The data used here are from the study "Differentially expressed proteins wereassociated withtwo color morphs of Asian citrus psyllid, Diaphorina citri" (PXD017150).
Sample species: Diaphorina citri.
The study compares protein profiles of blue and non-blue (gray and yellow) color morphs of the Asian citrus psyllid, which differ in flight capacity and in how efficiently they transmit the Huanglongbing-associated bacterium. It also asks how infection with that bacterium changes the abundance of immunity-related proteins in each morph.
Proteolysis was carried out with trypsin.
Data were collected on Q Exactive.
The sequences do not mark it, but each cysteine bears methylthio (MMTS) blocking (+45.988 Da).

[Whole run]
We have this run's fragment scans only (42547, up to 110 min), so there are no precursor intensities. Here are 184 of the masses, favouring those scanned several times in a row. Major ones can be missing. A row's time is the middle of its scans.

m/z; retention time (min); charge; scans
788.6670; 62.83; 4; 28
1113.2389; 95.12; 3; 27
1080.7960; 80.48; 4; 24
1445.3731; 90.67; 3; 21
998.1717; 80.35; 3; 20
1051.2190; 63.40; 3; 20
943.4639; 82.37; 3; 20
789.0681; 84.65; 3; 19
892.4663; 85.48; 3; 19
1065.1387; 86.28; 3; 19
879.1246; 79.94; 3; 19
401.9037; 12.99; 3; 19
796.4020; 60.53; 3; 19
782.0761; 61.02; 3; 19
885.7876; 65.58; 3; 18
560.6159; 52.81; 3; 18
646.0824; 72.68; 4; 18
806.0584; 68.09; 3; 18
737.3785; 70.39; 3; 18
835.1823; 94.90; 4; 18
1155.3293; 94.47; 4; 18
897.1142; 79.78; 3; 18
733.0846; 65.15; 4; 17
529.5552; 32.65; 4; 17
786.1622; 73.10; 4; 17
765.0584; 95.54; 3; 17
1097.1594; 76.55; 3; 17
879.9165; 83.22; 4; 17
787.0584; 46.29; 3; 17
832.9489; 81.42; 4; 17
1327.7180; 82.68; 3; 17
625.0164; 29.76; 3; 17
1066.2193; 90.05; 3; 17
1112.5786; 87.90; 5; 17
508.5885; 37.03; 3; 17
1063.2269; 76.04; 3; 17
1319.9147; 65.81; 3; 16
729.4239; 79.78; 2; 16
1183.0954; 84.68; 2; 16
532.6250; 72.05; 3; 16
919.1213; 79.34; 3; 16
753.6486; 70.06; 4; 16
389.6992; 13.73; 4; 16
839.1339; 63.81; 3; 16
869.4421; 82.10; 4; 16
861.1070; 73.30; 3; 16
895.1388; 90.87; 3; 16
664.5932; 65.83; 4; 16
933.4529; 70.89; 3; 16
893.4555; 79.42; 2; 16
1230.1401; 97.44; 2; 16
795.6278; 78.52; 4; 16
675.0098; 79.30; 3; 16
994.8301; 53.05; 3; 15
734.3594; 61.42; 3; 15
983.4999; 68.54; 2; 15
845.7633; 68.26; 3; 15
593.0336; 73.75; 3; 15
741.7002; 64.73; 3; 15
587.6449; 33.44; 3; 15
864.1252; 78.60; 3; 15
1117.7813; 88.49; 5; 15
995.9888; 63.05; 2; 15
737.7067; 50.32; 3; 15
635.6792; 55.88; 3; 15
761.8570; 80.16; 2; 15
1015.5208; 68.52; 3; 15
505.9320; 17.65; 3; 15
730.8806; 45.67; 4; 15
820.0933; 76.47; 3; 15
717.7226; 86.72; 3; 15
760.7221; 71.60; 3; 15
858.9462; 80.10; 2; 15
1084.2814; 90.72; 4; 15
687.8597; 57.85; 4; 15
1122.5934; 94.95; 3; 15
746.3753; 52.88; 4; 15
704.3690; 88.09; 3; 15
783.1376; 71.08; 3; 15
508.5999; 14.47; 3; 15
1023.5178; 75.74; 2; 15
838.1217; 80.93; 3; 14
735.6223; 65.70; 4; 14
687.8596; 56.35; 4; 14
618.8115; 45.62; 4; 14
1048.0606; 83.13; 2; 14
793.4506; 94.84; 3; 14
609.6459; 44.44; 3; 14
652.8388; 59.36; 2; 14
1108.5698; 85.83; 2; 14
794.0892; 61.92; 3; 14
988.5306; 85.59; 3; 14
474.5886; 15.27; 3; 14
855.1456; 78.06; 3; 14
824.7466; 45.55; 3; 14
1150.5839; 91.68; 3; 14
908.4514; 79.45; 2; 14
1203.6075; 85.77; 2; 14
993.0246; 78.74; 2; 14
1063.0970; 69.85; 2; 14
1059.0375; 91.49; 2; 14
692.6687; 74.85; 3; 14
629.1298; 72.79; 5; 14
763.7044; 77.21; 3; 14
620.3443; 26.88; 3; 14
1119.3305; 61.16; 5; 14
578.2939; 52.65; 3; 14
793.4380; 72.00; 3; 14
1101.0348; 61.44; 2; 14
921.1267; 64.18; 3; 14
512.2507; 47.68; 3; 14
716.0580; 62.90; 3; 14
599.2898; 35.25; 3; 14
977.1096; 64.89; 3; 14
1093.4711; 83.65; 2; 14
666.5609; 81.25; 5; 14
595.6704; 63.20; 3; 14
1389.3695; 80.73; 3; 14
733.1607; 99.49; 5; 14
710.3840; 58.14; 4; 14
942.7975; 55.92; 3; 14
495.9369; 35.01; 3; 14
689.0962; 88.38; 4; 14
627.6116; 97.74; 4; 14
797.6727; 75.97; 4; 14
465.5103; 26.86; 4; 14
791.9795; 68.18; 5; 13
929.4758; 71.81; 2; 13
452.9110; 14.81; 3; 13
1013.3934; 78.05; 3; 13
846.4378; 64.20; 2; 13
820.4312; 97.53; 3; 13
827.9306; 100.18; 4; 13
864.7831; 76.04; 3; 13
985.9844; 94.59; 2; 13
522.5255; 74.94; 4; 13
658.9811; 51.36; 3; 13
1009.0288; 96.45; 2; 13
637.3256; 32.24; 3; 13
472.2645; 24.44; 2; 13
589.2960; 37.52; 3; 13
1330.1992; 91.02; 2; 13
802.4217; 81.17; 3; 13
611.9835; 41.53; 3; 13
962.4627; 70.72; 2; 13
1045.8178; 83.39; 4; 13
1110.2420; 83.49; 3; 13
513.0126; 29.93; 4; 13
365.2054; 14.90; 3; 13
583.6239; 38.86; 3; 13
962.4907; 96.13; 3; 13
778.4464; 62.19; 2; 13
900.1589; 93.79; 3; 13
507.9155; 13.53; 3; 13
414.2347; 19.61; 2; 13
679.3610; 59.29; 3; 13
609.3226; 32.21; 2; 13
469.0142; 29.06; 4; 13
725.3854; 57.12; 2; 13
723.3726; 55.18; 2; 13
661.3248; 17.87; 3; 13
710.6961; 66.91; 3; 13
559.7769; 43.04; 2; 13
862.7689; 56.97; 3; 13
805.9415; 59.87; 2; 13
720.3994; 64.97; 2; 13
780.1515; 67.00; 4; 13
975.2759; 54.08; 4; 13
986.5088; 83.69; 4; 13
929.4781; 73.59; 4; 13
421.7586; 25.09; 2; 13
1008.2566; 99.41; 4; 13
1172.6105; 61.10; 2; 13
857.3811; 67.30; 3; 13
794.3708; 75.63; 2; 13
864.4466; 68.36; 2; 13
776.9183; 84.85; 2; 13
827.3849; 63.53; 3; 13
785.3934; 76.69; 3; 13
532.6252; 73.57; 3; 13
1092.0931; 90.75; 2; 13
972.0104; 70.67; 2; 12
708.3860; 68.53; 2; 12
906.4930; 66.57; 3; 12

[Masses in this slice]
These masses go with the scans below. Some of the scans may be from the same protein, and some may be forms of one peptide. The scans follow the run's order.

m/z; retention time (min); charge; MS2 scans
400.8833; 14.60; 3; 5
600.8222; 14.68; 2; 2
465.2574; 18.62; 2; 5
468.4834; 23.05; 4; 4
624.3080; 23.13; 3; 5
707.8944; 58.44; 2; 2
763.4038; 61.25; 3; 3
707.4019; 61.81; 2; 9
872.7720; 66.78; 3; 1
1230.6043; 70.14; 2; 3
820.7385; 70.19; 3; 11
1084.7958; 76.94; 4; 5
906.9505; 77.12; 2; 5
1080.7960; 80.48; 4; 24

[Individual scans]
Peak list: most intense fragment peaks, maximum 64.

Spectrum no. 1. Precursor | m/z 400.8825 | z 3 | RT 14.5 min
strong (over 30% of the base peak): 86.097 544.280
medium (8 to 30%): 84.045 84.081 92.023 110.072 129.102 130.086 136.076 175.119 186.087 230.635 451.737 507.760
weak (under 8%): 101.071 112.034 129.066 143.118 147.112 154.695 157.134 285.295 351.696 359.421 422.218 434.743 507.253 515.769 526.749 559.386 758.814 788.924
Rank 1: LGQAEIERER (confident)
Protein: Mitochondrial-processing peptidase subunit beta (LOC103512280, A0A1S3D669)
Annotated peaks:
86.097 immonium L/I
544.280 y9^2
175.119 y1
186.087 internal GQ
84.045 immonium E-H2O
451.737 y7^2
230.635 y3^2
351.696 y5^2
101.071 immonium Q
507.253 y8-NH3^2
515.769 y8^2
143.118 a2

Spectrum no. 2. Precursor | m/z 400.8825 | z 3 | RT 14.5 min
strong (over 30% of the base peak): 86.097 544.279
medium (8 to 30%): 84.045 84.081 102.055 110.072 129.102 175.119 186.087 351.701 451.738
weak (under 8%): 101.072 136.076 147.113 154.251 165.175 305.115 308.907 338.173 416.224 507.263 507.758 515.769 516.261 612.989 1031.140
The same precursor as scan 1 and at about the same time. The peaks in common include that scan's y1, y5^2, y7^2, y8^2 and y9^2.
Rank 1: LGQAEIERER (confident)
Protein: Mitochondrial-processing peptidase subunit beta (LOC103512280, A0A1S3D669)
Annotated peaks:
86.097 immonium L/I
544.279 y9^2
451.738 y7^2
175.119 y1
84.045 immonium E-H2O
351.701 y5^2
186.087 internal GQ
102.055 immonium E
101.072 immonium Q
507.263 y8-NH3^2
416.224 y6^2
515.769 y8^2

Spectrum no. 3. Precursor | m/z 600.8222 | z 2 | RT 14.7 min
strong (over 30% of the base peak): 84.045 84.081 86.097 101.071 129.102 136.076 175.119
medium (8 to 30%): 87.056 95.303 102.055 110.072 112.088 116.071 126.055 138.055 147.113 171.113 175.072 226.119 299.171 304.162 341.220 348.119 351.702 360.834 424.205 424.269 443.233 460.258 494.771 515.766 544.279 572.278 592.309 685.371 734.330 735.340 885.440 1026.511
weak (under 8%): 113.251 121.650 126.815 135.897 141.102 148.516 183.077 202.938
Same neutral mass as scan 1, at another charge and at about the same time. Recurring here: scan 1's y1, y5^2, y8^2 and y9^2.
Rank 1: LGQAEIERER (confident)
Protein: Mitochondrial-processing peptidase subunit beta (LOC103512280, A0A1S3D669)
Annotated peaks:
86.097 immonium L/I
175.119 y1
84.045 immonium E-H2O
101.071 immonium Q
592.309 prec-NH3^2
544.279 y9^2
299.171 b3
304.162 y2
885.440 y7-NH3
572.278 y4-NH3
171.113 b2
112.088 immonium R-NH3
515.766 y8^2
460.258 y3
443.233 y3-NH3
102.055 immonium E
351.702 y5^2

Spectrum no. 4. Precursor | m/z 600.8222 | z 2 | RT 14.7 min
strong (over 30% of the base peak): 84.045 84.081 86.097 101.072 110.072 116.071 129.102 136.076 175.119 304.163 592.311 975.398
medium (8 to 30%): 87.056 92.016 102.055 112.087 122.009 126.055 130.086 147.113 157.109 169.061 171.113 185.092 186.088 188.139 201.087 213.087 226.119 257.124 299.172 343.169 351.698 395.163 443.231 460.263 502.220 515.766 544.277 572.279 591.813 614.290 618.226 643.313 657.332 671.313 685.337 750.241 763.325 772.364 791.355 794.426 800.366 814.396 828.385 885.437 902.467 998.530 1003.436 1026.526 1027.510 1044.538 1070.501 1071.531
Same precursor as scan 3 and at about the same time. The peaks in common include that scan's b2, b3, y1, y2, y3, y5^2, y8^2 and y9^2.
Rank 1: LGQAEIERER (confident)
Protein: Mitochondrial-processing peptidase subunit beta (LOC103512280, A0A1S3D669)
Annotated peaks:
86.097 immonium L/I
175.119 y1
84.045 immonium E-H2O
101.072 immonium Q
304.163 y2
592.311 prec-NH3^2
544.277 y9^2
102.055 immonium E
299.172 b3
885.437 y7-NH3
171.113 b2
112.087 immonium R-NH3
572.279 y4-NH3
814.396 y6-NH3
902.467 y7
591.813 prec-H2O^2
1026.526 b9
460.263 y3
257.124 internal GQA
998.530 a9
157.109 y1-H2O
351.698 y5^2
515.766 y8^2
443.231 y3-NH3

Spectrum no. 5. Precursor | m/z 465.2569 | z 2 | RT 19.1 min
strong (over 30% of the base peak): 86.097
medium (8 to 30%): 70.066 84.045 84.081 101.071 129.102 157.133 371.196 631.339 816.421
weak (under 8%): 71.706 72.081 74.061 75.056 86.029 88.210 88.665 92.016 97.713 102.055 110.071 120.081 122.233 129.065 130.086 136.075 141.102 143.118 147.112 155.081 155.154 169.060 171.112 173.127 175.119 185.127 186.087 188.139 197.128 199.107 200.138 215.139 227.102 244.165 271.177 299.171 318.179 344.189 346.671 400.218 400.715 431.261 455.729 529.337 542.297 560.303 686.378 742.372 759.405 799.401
Compared with scan 3, this peptide measures about 271.13 Da lighter. Shared peaks include that scan's b2, b3 and y1.
Rank 1: LGQAEIE(me)R (probable)
Protein: Mitochondrial-processing peptidase subunit beta (LOC103512280, A0A1S3D669)
Annotated peaks:
86.097 immonium L/I
101.071 immonium Q
631.339 y5
84.045 immonium E-H2O
371.196 y6-H2O^2
816.421 y7
175.119 y1
102.055 immonium E
560.303 y4
171.112 b2
431.261 y3
299.171 b3
318.179 y2
143.118 a2
186.087 internal GQ
542.297 y4-H2O
759.405 y6
271.177 a3
799.401 y7-NH3
742.372 y6-NH3

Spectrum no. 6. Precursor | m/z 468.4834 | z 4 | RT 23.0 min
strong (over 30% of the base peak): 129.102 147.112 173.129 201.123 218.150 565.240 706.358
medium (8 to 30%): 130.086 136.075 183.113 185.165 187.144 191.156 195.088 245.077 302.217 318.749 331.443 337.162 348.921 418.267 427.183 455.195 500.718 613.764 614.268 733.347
Rank 1: AAGHYESHFEPVQTVAK (confident)
Protein: protein disulfide-isomerase (LOC103513227, A0A3Q0J1D0)
Annotated peaks:
201.123 y2-NH3
565.240 b10^2
129.102 y1-H2O
218.150 y2
147.112 y1
614.268 b11^2 isotope
418.267 y4
130.086 y1-NH3
500.718 b9^2
613.764 b11^2
427.183 b8^2
195.088 internal GH
337.162 b4
136.075 immonium Y

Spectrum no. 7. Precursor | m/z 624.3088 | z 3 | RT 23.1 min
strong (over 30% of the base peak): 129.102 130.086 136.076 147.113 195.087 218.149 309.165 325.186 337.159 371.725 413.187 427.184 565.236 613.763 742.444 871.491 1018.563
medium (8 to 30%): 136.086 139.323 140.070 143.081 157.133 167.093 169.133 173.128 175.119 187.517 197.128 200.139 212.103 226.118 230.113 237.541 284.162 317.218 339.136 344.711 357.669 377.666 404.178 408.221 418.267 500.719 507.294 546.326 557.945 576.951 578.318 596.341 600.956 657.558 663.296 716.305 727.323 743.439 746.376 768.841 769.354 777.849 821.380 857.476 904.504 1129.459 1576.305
Same neutral mass as scan 6, in a different charge state and at about the same time. Recurring here: that scan's b4, b8^2, b9^2, b10^2, b11^2, y1, y2 and y4.
Rank 1: AAGHYESHFEPVQTVAK (confident)
Protein: protein disulfide-isomerase (LOC103513227, A0A3Q0J1D0)
Annotated peaks:
742.444 y7
427.184 b8^2
565.236 b10^2
129.102 y1-H2O
218.149 y2
147.113 y1
613.763 b11^2
130.086 y1-NH3
871.491 y8
1018.563 y9
325.186 internal PVQ
309.165 a4
337.159 b4
136.076 immonium Y
371.725 y7^2
195.087 internal GH
768.841 b14-H2O^2
716.305 b7
769.354 b14-NH3^2
500.719 b9^2
546.326 y5
727.323 b13^2
418.267 y4
200.139 y2-H2O
557.945 y14^3
777.849 b14^2
1129.459 b10
317.218 y3
576.951 y15^3
230.113 internal QT
578.318 y10^2
197.128 internal PV
167.093 internal GH-CO
663.296 b12^2
596.341 internal PVQTVA
169.133 internal PV-CO
212.103 internal QT-H2O
143.081 b2

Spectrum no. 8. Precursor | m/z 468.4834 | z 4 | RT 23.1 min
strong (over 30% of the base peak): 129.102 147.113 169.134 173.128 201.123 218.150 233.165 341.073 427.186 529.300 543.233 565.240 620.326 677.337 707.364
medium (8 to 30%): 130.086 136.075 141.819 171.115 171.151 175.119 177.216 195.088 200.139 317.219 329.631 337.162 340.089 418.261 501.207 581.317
The same precursor as scan 6 and at about the same time. The peaks in common include scan 6's b4, b8^2, b10^2, y1, y2 and y4.
Rank 1: AAGHYESHFEPVQTVAK (probable)
Protein: protein disulfide-isomerase (LOC103513227, A0A3Q0J1D0)
Annotated peaks:
129.102 y1-H2O
565.240 b10^2
218.150 y2
201.123 y2-NH3
677.337 y12-H2O^2
529.300 y5-NH3
147.113 y1
427.186 b8^2
200.139 y2-H2O
501.207 internal ESHF
337.162 b4
130.086 y1-NH3
317.219 y3
418.261 y4
195.088 internal GH
136.075 immonium Y
171.115 internal VA

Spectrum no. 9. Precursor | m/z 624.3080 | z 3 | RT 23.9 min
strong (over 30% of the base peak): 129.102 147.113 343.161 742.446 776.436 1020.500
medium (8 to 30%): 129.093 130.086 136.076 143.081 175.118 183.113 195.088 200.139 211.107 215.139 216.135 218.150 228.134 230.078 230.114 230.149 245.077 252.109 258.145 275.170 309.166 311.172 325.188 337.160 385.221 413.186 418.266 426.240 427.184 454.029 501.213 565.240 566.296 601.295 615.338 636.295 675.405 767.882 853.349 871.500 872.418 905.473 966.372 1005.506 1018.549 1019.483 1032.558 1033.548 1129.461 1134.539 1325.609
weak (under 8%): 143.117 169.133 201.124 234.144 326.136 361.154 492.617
Same neutral mass as scan 6, at another charge. Recurring here: that scan's b4, b8^2, b10^2, y1, y2 and y4.
Rank 1: AAGHYESHFEPVQTVAK (confident)
Protein: protein disulfide-isomerase (LOC103513227, A0A3Q0J1D0)
Annotated peaks:
129.102 y1-H2O
742.446 y7
147.113 y1
427.184 b8^2
565.240 b10^2
130.086 y1-NH3
218.150 y2
136.076 immonium Y
325.188 internal PVQ
418.266 y4
1129.461 b10
1018.549 y9
309.166 a4
853.349 b8
767.882 y13^2
200.139 y2-H2O
337.160 b4
1325.609 b12
871.500 y8
143.081 b2
201.124 y2-NH3

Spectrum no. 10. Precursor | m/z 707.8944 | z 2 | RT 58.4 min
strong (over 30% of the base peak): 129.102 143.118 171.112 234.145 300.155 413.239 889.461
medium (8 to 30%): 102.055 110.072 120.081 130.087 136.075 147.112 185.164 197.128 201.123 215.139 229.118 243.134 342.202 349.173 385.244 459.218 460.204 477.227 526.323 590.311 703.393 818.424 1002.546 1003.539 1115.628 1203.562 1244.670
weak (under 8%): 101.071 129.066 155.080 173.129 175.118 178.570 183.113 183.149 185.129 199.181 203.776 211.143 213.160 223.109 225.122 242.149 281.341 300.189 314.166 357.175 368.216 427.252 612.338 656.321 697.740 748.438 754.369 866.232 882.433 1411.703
Rank 1: AVEILADIIQN(deam)SK (confident)
Protein: Mitochondrial-processing peptidase subunit beta (LOC103512280, A0A1S3D669)
Annotated peaks:
300.155 b3
171.112 b2
143.118 a2
413.239 b4
889.461 y8
234.145 y2
129.102 y1-H2O
349.173 y3
818.424 y7
215.139 internal EI-CO
1002.546 y9
460.204 y4-NH3
385.244 a4
243.134 internal EI
147.112 y1
477.227 y4
703.393 y6
201.123 internal VE-CO
229.118 internal VE
590.311 y5
102.055 immonium E
130.087 y1-NH3
342.202 internal VEI
1244.670 y11
1115.628 y10
526.323 b5
459.218 y4-H2O
357.175 internal IQN(deam)
242.149 internal IQ
185.129 internal LA
101.071 immonium Q
225.122 internal EI-H2O
427.252 internal EILA

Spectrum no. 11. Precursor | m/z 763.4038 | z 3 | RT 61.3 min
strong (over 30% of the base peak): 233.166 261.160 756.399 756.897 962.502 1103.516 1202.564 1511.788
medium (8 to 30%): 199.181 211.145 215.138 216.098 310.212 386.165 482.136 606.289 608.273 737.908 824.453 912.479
Rank 1: FLSTQSLPLVVEFNHETAQK (possible)
Protein: protein disulfide-isomerase (LOC103513227, A0A3Q0J1D0), if the peptide is right
Annotated peaks:
233.166 a2
1511.788 y13
756.897 y13^2 isotope
1103.516 y9
962.502 y17-NH3^2
756.399 y13^2
261.160 b2
912.479 b16-H2O^2
310.212 internal PLV
216.098 internal QS
211.145 internal LP

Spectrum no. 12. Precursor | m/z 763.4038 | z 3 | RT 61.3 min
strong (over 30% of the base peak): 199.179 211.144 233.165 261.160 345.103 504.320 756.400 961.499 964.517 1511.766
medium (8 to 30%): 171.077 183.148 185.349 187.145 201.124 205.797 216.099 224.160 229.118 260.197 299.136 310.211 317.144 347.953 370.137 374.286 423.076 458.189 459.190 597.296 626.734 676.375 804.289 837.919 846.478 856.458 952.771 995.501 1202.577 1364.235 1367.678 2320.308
Rank 1: FLSTQSLPLVVEFNHETAQK (possible)
Protein: protein disulfide-isomerase (LOC103513227, A0A3Q0J1D0), if the peptide is right
Annotated peaks:
233.165 a2
756.400 y13^2
1511.766 y13
261.160 b2
1202.577 y10
310.211 internal PLV
856.458 y15^2
299.136 internal STQ-H2O
317.144 internal STQ

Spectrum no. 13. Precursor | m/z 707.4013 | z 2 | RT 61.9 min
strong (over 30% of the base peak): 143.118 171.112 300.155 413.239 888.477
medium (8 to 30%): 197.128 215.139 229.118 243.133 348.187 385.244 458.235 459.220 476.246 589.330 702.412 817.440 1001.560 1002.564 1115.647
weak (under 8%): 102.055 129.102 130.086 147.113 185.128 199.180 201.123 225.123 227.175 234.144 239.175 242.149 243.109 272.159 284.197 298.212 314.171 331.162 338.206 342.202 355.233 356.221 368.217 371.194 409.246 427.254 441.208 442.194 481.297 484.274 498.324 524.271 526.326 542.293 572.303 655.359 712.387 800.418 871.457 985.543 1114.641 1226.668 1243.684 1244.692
Against scan 10, this peptide measures about 0.99 Da lighter. Recurring here: scan 10's b2, b3, b4, b5, y1 and y2. Shifted by that mass: scan 10's y3 to 348.187, y4 to 476.246, y5 to 589.330, y6 to 702.412, y7 to 817.440.
Rank 1: AVEILADIIQNSK (confident)
Protein: Mitochondrial-processing peptidase subunit beta (LOC103512280, A0A1S3D669)
Annotated peaks:
300.155 b3
171.112 b2
143.118 a2
413.239 b4
888.477 y8
1002.564 y9 isotope
1001.560 y9
215.139 internal EI-CO
348.187 y3
476.246 y4
589.330 y5
817.440 y7
385.244 a4
459.220 y4-NH3
243.133 internal EI
229.118 internal VE
702.412 y6
458.235 y4-H2O
526.326 b5
234.144 y2
242.149 internal IQ
102.055 immonium E
342.202 internal VEI
1244.692 y11 isotope
199.180 internal IL-CO
227.175 internal IL
147.113 y1
1114.641 y10
129.102 y1-H2O
331.162 y3-NH3
185.128 internal LA
1243.684 y11
201.123 internal VE-CO
427.254 internal EILA
712.387 b7
272.159 a3
871.457 y8-NH3
243.109 internal QN
298.212 internal ILA
498.324 a5
130.086 y1-NH3
225.123 internal EI-H2O
800.418 y7-NH3
572.303 y5-NH3
355.233 internal IIQ
1226.668 y11-NH3

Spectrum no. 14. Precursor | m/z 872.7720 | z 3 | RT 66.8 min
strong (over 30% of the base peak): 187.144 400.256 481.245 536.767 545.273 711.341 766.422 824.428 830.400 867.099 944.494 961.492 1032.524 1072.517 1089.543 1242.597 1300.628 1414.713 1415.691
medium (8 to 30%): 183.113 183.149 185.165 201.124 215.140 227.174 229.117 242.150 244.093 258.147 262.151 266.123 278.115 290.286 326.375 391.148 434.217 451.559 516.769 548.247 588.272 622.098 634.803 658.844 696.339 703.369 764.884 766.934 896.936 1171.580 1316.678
Rank 1: RSQTDLELEVENIGAHLNAYTSR (confident)
Protein: Mitochondrial-processing peptidase subunit beta (LOC103512280, A0A1S3D669)
Annotated peaks:
1089.543 y10
1072.517 b9
867.099 prec-NH3^3
830.400 b7
824.428 y7
711.341 y6
536.767 b9^2
961.492 y8
545.273 y10^2
944.494 b17-H2O^2
481.245 y8^2
1032.524 y9
1300.628 b11
896.936 b16^2
1316.678 y12
588.272 b5
1171.580 b10
242.150 internal IGA
201.124 internal DL-CO
516.769 y9^2
658.844 y12^2
244.093 internal EN
262.151 y2
229.117 internal DL
266.123 internal GAH

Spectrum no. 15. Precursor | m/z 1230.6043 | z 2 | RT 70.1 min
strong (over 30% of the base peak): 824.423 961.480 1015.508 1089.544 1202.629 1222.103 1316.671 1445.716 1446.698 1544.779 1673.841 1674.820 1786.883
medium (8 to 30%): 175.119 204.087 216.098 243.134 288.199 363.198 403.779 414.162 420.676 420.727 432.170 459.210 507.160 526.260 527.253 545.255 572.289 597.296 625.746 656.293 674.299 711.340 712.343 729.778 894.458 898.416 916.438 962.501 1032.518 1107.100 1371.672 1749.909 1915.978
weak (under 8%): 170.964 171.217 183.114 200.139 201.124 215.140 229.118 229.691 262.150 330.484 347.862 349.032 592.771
Against scan 14, this peptide measures about 156.10 Da lighter. Recurring here: scan 14's y2, y6, y7, y8, y9, y10 and y12. Moved by the same mass: that scan's b5 to 432.170 (b4 here), b7 to 674.299 (b6 here), b9 to 916.438 (b8 here).
Rank 1: SQTDLELEVENIGAHLNAYTSR (confident)
Protein: Mitochondrial-processing peptidase subunit beta (LOC103512280, A0A1S3D669)
Annotated peaks:
1089.544 y10
1445.716 y13
1222.103 prec-NH3^2
1544.779 y14
961.480 y8
1673.841 y15
1316.671 y12
1015.508 b9
1202.629 y11
824.423 y7
1786.883 y16
216.098 b2
363.198 y3
1032.518 y9
1371.672 b12
711.340 y6
656.293 b6-H2O
1915.978 y17
674.299 b6
175.119 y1
898.416 b8-H2O
526.260 y4
597.296 y5
545.255 b5
432.170 b4
414.162 b4-H2O
916.438 b8
527.253 b5-H2O
243.134 internal LE
459.210 internal TDLE
229.118 internal DL
201.124 internal DL-CO
262.150 y2
215.140 internal LE-CO

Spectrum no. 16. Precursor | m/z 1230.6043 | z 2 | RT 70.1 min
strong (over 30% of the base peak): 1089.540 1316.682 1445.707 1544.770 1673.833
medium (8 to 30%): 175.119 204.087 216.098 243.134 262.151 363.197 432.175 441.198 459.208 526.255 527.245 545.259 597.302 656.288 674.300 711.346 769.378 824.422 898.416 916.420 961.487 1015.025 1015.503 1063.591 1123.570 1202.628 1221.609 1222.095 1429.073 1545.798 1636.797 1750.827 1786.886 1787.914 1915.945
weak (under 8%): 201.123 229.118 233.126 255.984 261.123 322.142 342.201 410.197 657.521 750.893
The same precursor as scan 15 and at about the same time. Shared peaks include that scan's y10, y11, y12, y13, y14, y15, y16 and y17.
Rank 1: SQTDLELEVENIGAHLNAYTSR (confident)
Protein: Mitochondrial-processing peptidase subunit beta (LOC103512280, A0A1S3D669)
Annotated peaks:
1089.540 y10
1445.707 y13
1673.833 y15
1316.682 y12
1544.770 y14
711.346 y6
824.422 y7
961.487 y8
1222.095 prec-NH3^2
216.098 b2
363.197 y3
1202.628 y11
656.288 b6-H2O
1221.609 prec-H2O^2
1786.886 y16
1915.945 y17
674.300 b6
597.302 y5
1015.503 b9
432.175 b4
1015.025 y18^2
916.420 b8
459.208 internal TDLE
769.378 b7-H2O
175.119 y1
262.151 y2
526.255 y4
1636.797 b15
898.416 b8-H2O
243.134 internal LE
545.259 b5
527.245 b5-H2O
342.201 internal LEV
229.118 internal DL
201.123 internal DL-CO

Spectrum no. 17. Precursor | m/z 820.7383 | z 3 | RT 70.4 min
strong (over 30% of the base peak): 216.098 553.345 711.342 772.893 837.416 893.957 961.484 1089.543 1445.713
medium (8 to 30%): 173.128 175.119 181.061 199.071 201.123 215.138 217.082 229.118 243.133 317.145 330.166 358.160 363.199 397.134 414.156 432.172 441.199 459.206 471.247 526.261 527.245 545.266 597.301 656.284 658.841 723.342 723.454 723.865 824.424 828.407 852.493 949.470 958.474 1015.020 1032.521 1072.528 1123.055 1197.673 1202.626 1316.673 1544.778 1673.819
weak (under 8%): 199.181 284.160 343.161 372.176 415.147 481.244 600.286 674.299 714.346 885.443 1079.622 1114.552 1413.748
Same neutral mass as scan 15, in a different charge state and at about the same time. Recurring here: scan 15's y8, y9, y10, y11, y12, y13, y14 and y15.
Rank 1: SQTDLELEVENIGAHLNAYTSR (confident)
Protein: Mitochondrial-processing peptidase subunit beta (LOC103512280, A0A1S3D669)
Annotated peaks:
1089.543 y10
216.098 b2
961.484 y8
893.957 y16^2
837.416 y15^2
711.342 y6
1445.713 y13
772.893 y14^2
824.424 y7
1316.673 y12
958.474 y17^2
243.133 internal LE
1202.626 y11
1123.055 y20^2
432.172 b4
1072.528 y19^2
1032.521 y9
199.071 b2-NH3
1544.778 y14
330.166 internal TDL
363.199 y3
229.118 internal DL
1015.020 y18^2
317.145 b3
459.206 internal TDLE
358.160 internal DLE
828.407 y15-H2O^2
201.123 internal DL-CO
658.841 y12^2
597.301 y5
526.261 y4
217.082 internal TD
215.138 internal LE-CO
949.470 y17-H2O^2
1673.819 y15
656.284 b6-H2O
527.245 b5-H2O
471.247 internal DLEL
175.119 y1
372.176 internal ELE
415.147 b4-NH3
343.161 internal VEN
481.244 y8^2
1114.552 y20-NH3^2
885.443 y16-NH3^2
674.299 b6

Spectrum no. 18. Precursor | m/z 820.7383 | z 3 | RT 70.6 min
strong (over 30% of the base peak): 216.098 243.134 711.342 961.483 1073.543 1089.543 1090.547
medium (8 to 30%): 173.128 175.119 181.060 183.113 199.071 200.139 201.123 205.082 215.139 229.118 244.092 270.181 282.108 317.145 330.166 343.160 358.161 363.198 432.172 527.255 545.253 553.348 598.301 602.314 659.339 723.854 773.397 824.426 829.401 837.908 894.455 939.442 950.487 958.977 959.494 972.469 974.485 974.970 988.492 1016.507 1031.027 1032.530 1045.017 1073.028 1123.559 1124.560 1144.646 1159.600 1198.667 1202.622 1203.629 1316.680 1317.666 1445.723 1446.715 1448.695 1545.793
Same precursor as scan 17 and at about the same time. The peaks in common include scan 17's y6, y7, y8, y9, y10, y11, y12 and y13.
Rank 1: SQTDLELEVENIGAHLNAYTSR (confident)
Protein: Mitochondrial-processing peptidase subunit beta (LOC103512280, A0A1S3D669)
Annotated peaks:
216.098 b2
1089.543 y10
711.342 y6
961.483 y8
958.977 b18-H2O^2
824.426 y7
199.071 b2-NH3
1446.715 y13 isotope
175.119 y1
1316.680 y12
317.145 b3
363.198 y3
432.172 b4
358.161 internal DLE
1445.723 y13
1202.622 y11
330.166 internal TDL
545.253 b5
1032.530 y9
343.160 internal VEN

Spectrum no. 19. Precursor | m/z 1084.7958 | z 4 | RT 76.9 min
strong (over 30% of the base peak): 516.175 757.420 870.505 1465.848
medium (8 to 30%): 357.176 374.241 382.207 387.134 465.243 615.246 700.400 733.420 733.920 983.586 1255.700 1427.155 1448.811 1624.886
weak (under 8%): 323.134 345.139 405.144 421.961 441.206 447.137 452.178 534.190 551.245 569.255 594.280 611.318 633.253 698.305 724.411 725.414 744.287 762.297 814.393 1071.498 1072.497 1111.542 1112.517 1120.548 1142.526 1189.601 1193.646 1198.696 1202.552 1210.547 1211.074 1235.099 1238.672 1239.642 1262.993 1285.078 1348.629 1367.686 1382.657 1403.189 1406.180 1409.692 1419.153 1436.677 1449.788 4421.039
Rank 1: EM(ox)QEVETNLQEVVFDHLHATAFQGTPLGNTILGPTQNIK (probable)
Protein: Mitochondrial-processing peptidase subunit beta (LOC103512280, A0A1S3D669)
Annotated peaks:
757.420 y7
870.505 y8
516.175 b4-H2O
1465.848 y14
700.400 y6
387.134 b3-H2O
733.920 y14^2 isotope
1255.700 y12
983.586 y9
733.420 y14^2
615.246 b5-H2O
357.176 internal QEV
374.241 y3
382.207 internal PLGN
1427.155 b25-H2O^2
1448.811 y14-NH3
1238.672 y12-NH3
633.253 b5
744.287 b6-H2O
1198.696 y11
405.144 b3
534.190 b4
1348.629 b23-NH3^2
724.411 y14-H2O^2
569.255 b5-CH4SO
1210.547 b21-H2O^2
345.139 internal ETN
762.297 b6

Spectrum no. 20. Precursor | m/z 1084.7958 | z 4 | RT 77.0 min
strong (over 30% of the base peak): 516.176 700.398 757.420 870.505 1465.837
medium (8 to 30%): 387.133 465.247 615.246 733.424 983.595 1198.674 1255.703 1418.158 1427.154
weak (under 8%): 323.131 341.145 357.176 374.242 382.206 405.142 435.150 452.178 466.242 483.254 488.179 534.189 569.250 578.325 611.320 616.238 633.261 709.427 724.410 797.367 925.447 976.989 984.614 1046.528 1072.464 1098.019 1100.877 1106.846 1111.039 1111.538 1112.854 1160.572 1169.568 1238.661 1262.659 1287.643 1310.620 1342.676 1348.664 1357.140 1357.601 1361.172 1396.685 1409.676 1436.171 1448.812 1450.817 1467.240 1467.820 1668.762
Same precursor as scan 19 and at about the same time. Recurring here: that scan's y6, y7, y8, y9, y11, y12, y14 and y14^2.
Rank 1: EM(ox)QEVETNLQEVVFDHLHATAFQGTPLGNTILGPTQNIK (probable)
Protein: Mitochondrial-processing peptidase subunit beta (LOC103512280, A0A1S3D669)
Annotated peaks:
757.420 y7
870.505 y8
516.176 b4-H2O
1465.837 y14
700.398 y6
733.424 y14^2
387.133 b3-H2O
1255.703 y12
983.595 y9
1427.154 b25-H2O^2
615.246 b5-H2O
1198.674 y11
724.410 y14-H2O^2
382.206 internal PLGN
534.189 b4
357.176 internal QEV
1448.812 y14-NH3
1357.140 b23^2
483.254 internal PLGNT
405.142 b3
1668.762 b30-NH3^2
1238.661 y12-NH3
1072.464 b9-H2O
1436.171 b25^2
1098.019 b18^2
374.242 y3
633.261 b5
341.145 b3-CH4SO
616.238 b5-NH3

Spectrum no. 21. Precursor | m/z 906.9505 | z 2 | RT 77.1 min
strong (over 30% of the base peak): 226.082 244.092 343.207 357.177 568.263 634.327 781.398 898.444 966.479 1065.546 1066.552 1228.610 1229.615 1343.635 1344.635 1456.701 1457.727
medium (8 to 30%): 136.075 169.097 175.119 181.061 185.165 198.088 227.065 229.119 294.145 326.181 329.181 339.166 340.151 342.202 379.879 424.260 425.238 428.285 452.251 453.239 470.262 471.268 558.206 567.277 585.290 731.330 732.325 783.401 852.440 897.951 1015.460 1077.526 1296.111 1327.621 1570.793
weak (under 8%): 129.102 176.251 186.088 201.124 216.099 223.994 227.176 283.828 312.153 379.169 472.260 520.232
Rank 1: QDLLDYVNAFYQPAR (confident)
Protein: Mitochondrial-processing peptidase subunit beta (LOC103512280, A0A1S3D669)
Annotated peaks:
966.479 y8
1344.635 y11 isotope
357.177 b3
244.092 b2
343.207 y3
1066.552 y9 isotope
1343.635 y11
1229.615 y10 isotope
1065.546 y9
1228.610 y10
781.398 y6
568.263 b5-NH3
226.082 b2-H2O
634.327 y5
471.268 y4
852.440 y7
339.166 b3-H2O
340.151 b3-NH3
175.119 y1
567.277 b5-H2O
453.239 b4-NH3
342.202 internal DLL
452.251 b4-H2O
227.065 b2-NH3
136.075 immonium Y
326.181 y3-NH3
897.951 prec-H2O^2
585.290 b5
329.181 a3
229.119 internal DL
731.330 b6-NH3
169.097 internal PA
470.262 b4
216.099 a2
186.088 internal NA
227.176 internal LL
201.124 internal DL-CO

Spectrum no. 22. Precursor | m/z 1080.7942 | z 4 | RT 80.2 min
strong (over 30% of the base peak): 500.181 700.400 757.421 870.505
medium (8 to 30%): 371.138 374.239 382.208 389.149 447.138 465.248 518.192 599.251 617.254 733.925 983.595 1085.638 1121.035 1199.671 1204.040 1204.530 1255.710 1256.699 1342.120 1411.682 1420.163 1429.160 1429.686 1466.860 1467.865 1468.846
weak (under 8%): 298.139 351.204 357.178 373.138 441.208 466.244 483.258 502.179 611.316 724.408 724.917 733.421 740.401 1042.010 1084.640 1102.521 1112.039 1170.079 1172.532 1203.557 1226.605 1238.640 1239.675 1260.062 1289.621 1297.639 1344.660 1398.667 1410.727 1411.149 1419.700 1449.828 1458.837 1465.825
Against scan 19, the neutral mass is about 16.01 Da lighter. Recurring here: that scan's y3, y6, y7, y8, y9, y12, y14 and y14^2. Shifted by that mass: scan 19's b4 to 518.192, b5 to 617.254.
Rank 1: EMQEVETNLQEVVFDHLHATAFQGTPLGNTILGPTQNIK (probable)
Protein: Mitochondrial-processing peptidase subunit beta (LOC103512280, A0A1S3D669)
Annotated peaks:
757.421 y7
870.505 y8
700.400 y6
500.181 b4-H2O
371.138 b3-H2O
983.595 y9
389.149 b3
518.192 b4
1255.710 y12
599.251 b5-H2O
617.254 b5
382.208 internal PLGN
374.239 y3
1085.638 y10 isotope
1465.825 y14
724.917 y14-NH3^2
357.178 internal QEV
724.408 y14-H2O^2
483.258 internal PLGNT
733.421 y14^2
1084.640 y10
441.208 internal PTQN
740.401 y7-NH3

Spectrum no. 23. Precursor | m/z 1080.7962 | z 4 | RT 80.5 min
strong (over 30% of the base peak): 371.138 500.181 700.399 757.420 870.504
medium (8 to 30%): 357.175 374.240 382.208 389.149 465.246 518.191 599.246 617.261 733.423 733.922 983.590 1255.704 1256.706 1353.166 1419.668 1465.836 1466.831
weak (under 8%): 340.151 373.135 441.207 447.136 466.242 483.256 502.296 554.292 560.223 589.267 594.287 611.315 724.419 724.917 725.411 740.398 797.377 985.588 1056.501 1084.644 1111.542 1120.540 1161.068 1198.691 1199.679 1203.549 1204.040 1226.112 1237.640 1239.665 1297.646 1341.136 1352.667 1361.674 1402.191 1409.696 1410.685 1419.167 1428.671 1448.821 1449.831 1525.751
Same precursor as scan 22 and at about the same time. Shared peaks include scan 22's y6, y7, y8, y9, y10, y12, y14 and y14^2.
Rank 1: EMQEVETNLQEVVFDHLHATAFQGTPLGNTILGPTQNIK (probable)
Protein: Mitochondrial-processing peptidase subunit beta (LOC103512280, A0A1S3D669)
Annotated peaks:
757.420 y7
870.504 y8
700.399 y6
371.138 b3-H2O
500.181 b4-H2O
1466.831 y14 isotope
983.590 y9
1465.836 y14
733.922 y14^2 isotope
1256.706 y12 isotope
518.191 b4
1255.704 y12
389.149 b3
733.423 y14^2
382.208 internal PLGN
357.175 internal QEV
599.246 b5-H2O
1419.668 b25-NH3^2
617.261 b5
374.240 y3
1084.644 y10
483.256 internal PLGNT
740.398 y7-NH3
441.207 internal PTQN
724.917 y14-H2O^2 isotope
1449.831 y14-NH3 isotope
724.419 y14-H2O^2
502.296 y4
1448.821 y14-NH3
589.267 a5
1419.167 b25-H2O^2
554.292 internal PTQNI

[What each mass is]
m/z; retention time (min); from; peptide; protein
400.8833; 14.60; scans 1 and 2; LGQAEIERER; Mitochondrial-processing peptidase subunit beta (A0A1S3D669)
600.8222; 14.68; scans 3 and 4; LGQAEIERER; Mitochondrial-processing peptidase subunit beta (A0A1S3D669)
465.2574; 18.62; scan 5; LGQAEIE(me)R; Mitochondrial-processing peptidase subunit beta (A0A1S3D669)
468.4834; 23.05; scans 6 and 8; AAGHYESHFEPVQTVAK; protein disulfide-isomerase (A0A3Q0J1D0)
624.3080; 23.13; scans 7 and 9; AAGHYESHFEPVQTVAK; protein disulfide-isomerase (A0A3Q0J1D0)
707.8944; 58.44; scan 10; AVEILADIIQN(deam)SK; Mitochondrial-processing peptidase subunit beta (A0A1S3D669)
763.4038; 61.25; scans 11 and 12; FLSTQSLPLVVEFNHETAQK (uncertain); protein disulfide-isomerase (A0A3Q0J1D0), if the peptide is right
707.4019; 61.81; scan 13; AVEILADIIQNSK; Mitochondrial-processing peptidase subunit beta (A0A1S3D669)
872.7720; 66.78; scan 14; RSQTDLELEVENIGAHLNAYTSR; Mitochondrial-processing peptidase subunit beta (A0A1S3D669)
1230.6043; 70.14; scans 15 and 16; SQTDLELEVENIGAHLNAYTSR; Mitochondrial-processing peptidase subunit beta (A0A1S3D669)
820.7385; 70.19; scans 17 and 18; SQTDLELEVENIGAHLNAYTSR; Mitochondrial-processing peptidase subunit beta (A0A1S3D669)
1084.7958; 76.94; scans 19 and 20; EM(ox)QEVETNLQEVVFDHLHATAFQGTPLGNTILGPTQNIK; Mitochondrial-processing peptidase subunit beta (A0A1S3D669)
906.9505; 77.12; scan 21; QDLLDYVNAFYQPAR; Mitochondrial-processing peptidase subunit beta (A0A1S3D669)
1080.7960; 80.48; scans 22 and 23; EMQEVETNLQEVVFDHLHATAFQGTPLGNTILGPTQNIK; Mitochondrial-processing peptidase subunit beta (A0A1S3D669)

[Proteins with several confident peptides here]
- Scans 1, 2, 3, 4, 5, 10, 13, 14, 15, 16, 17, 18, 19, 20, 21, 22 and 23: 7 peptides of Mitochondrial-processing peptidase subunit beta (LOC103512280, A0A1S3D669). These scans cover residues 9-31, 48-70, 76-114 and 119-133 of its 386 residues.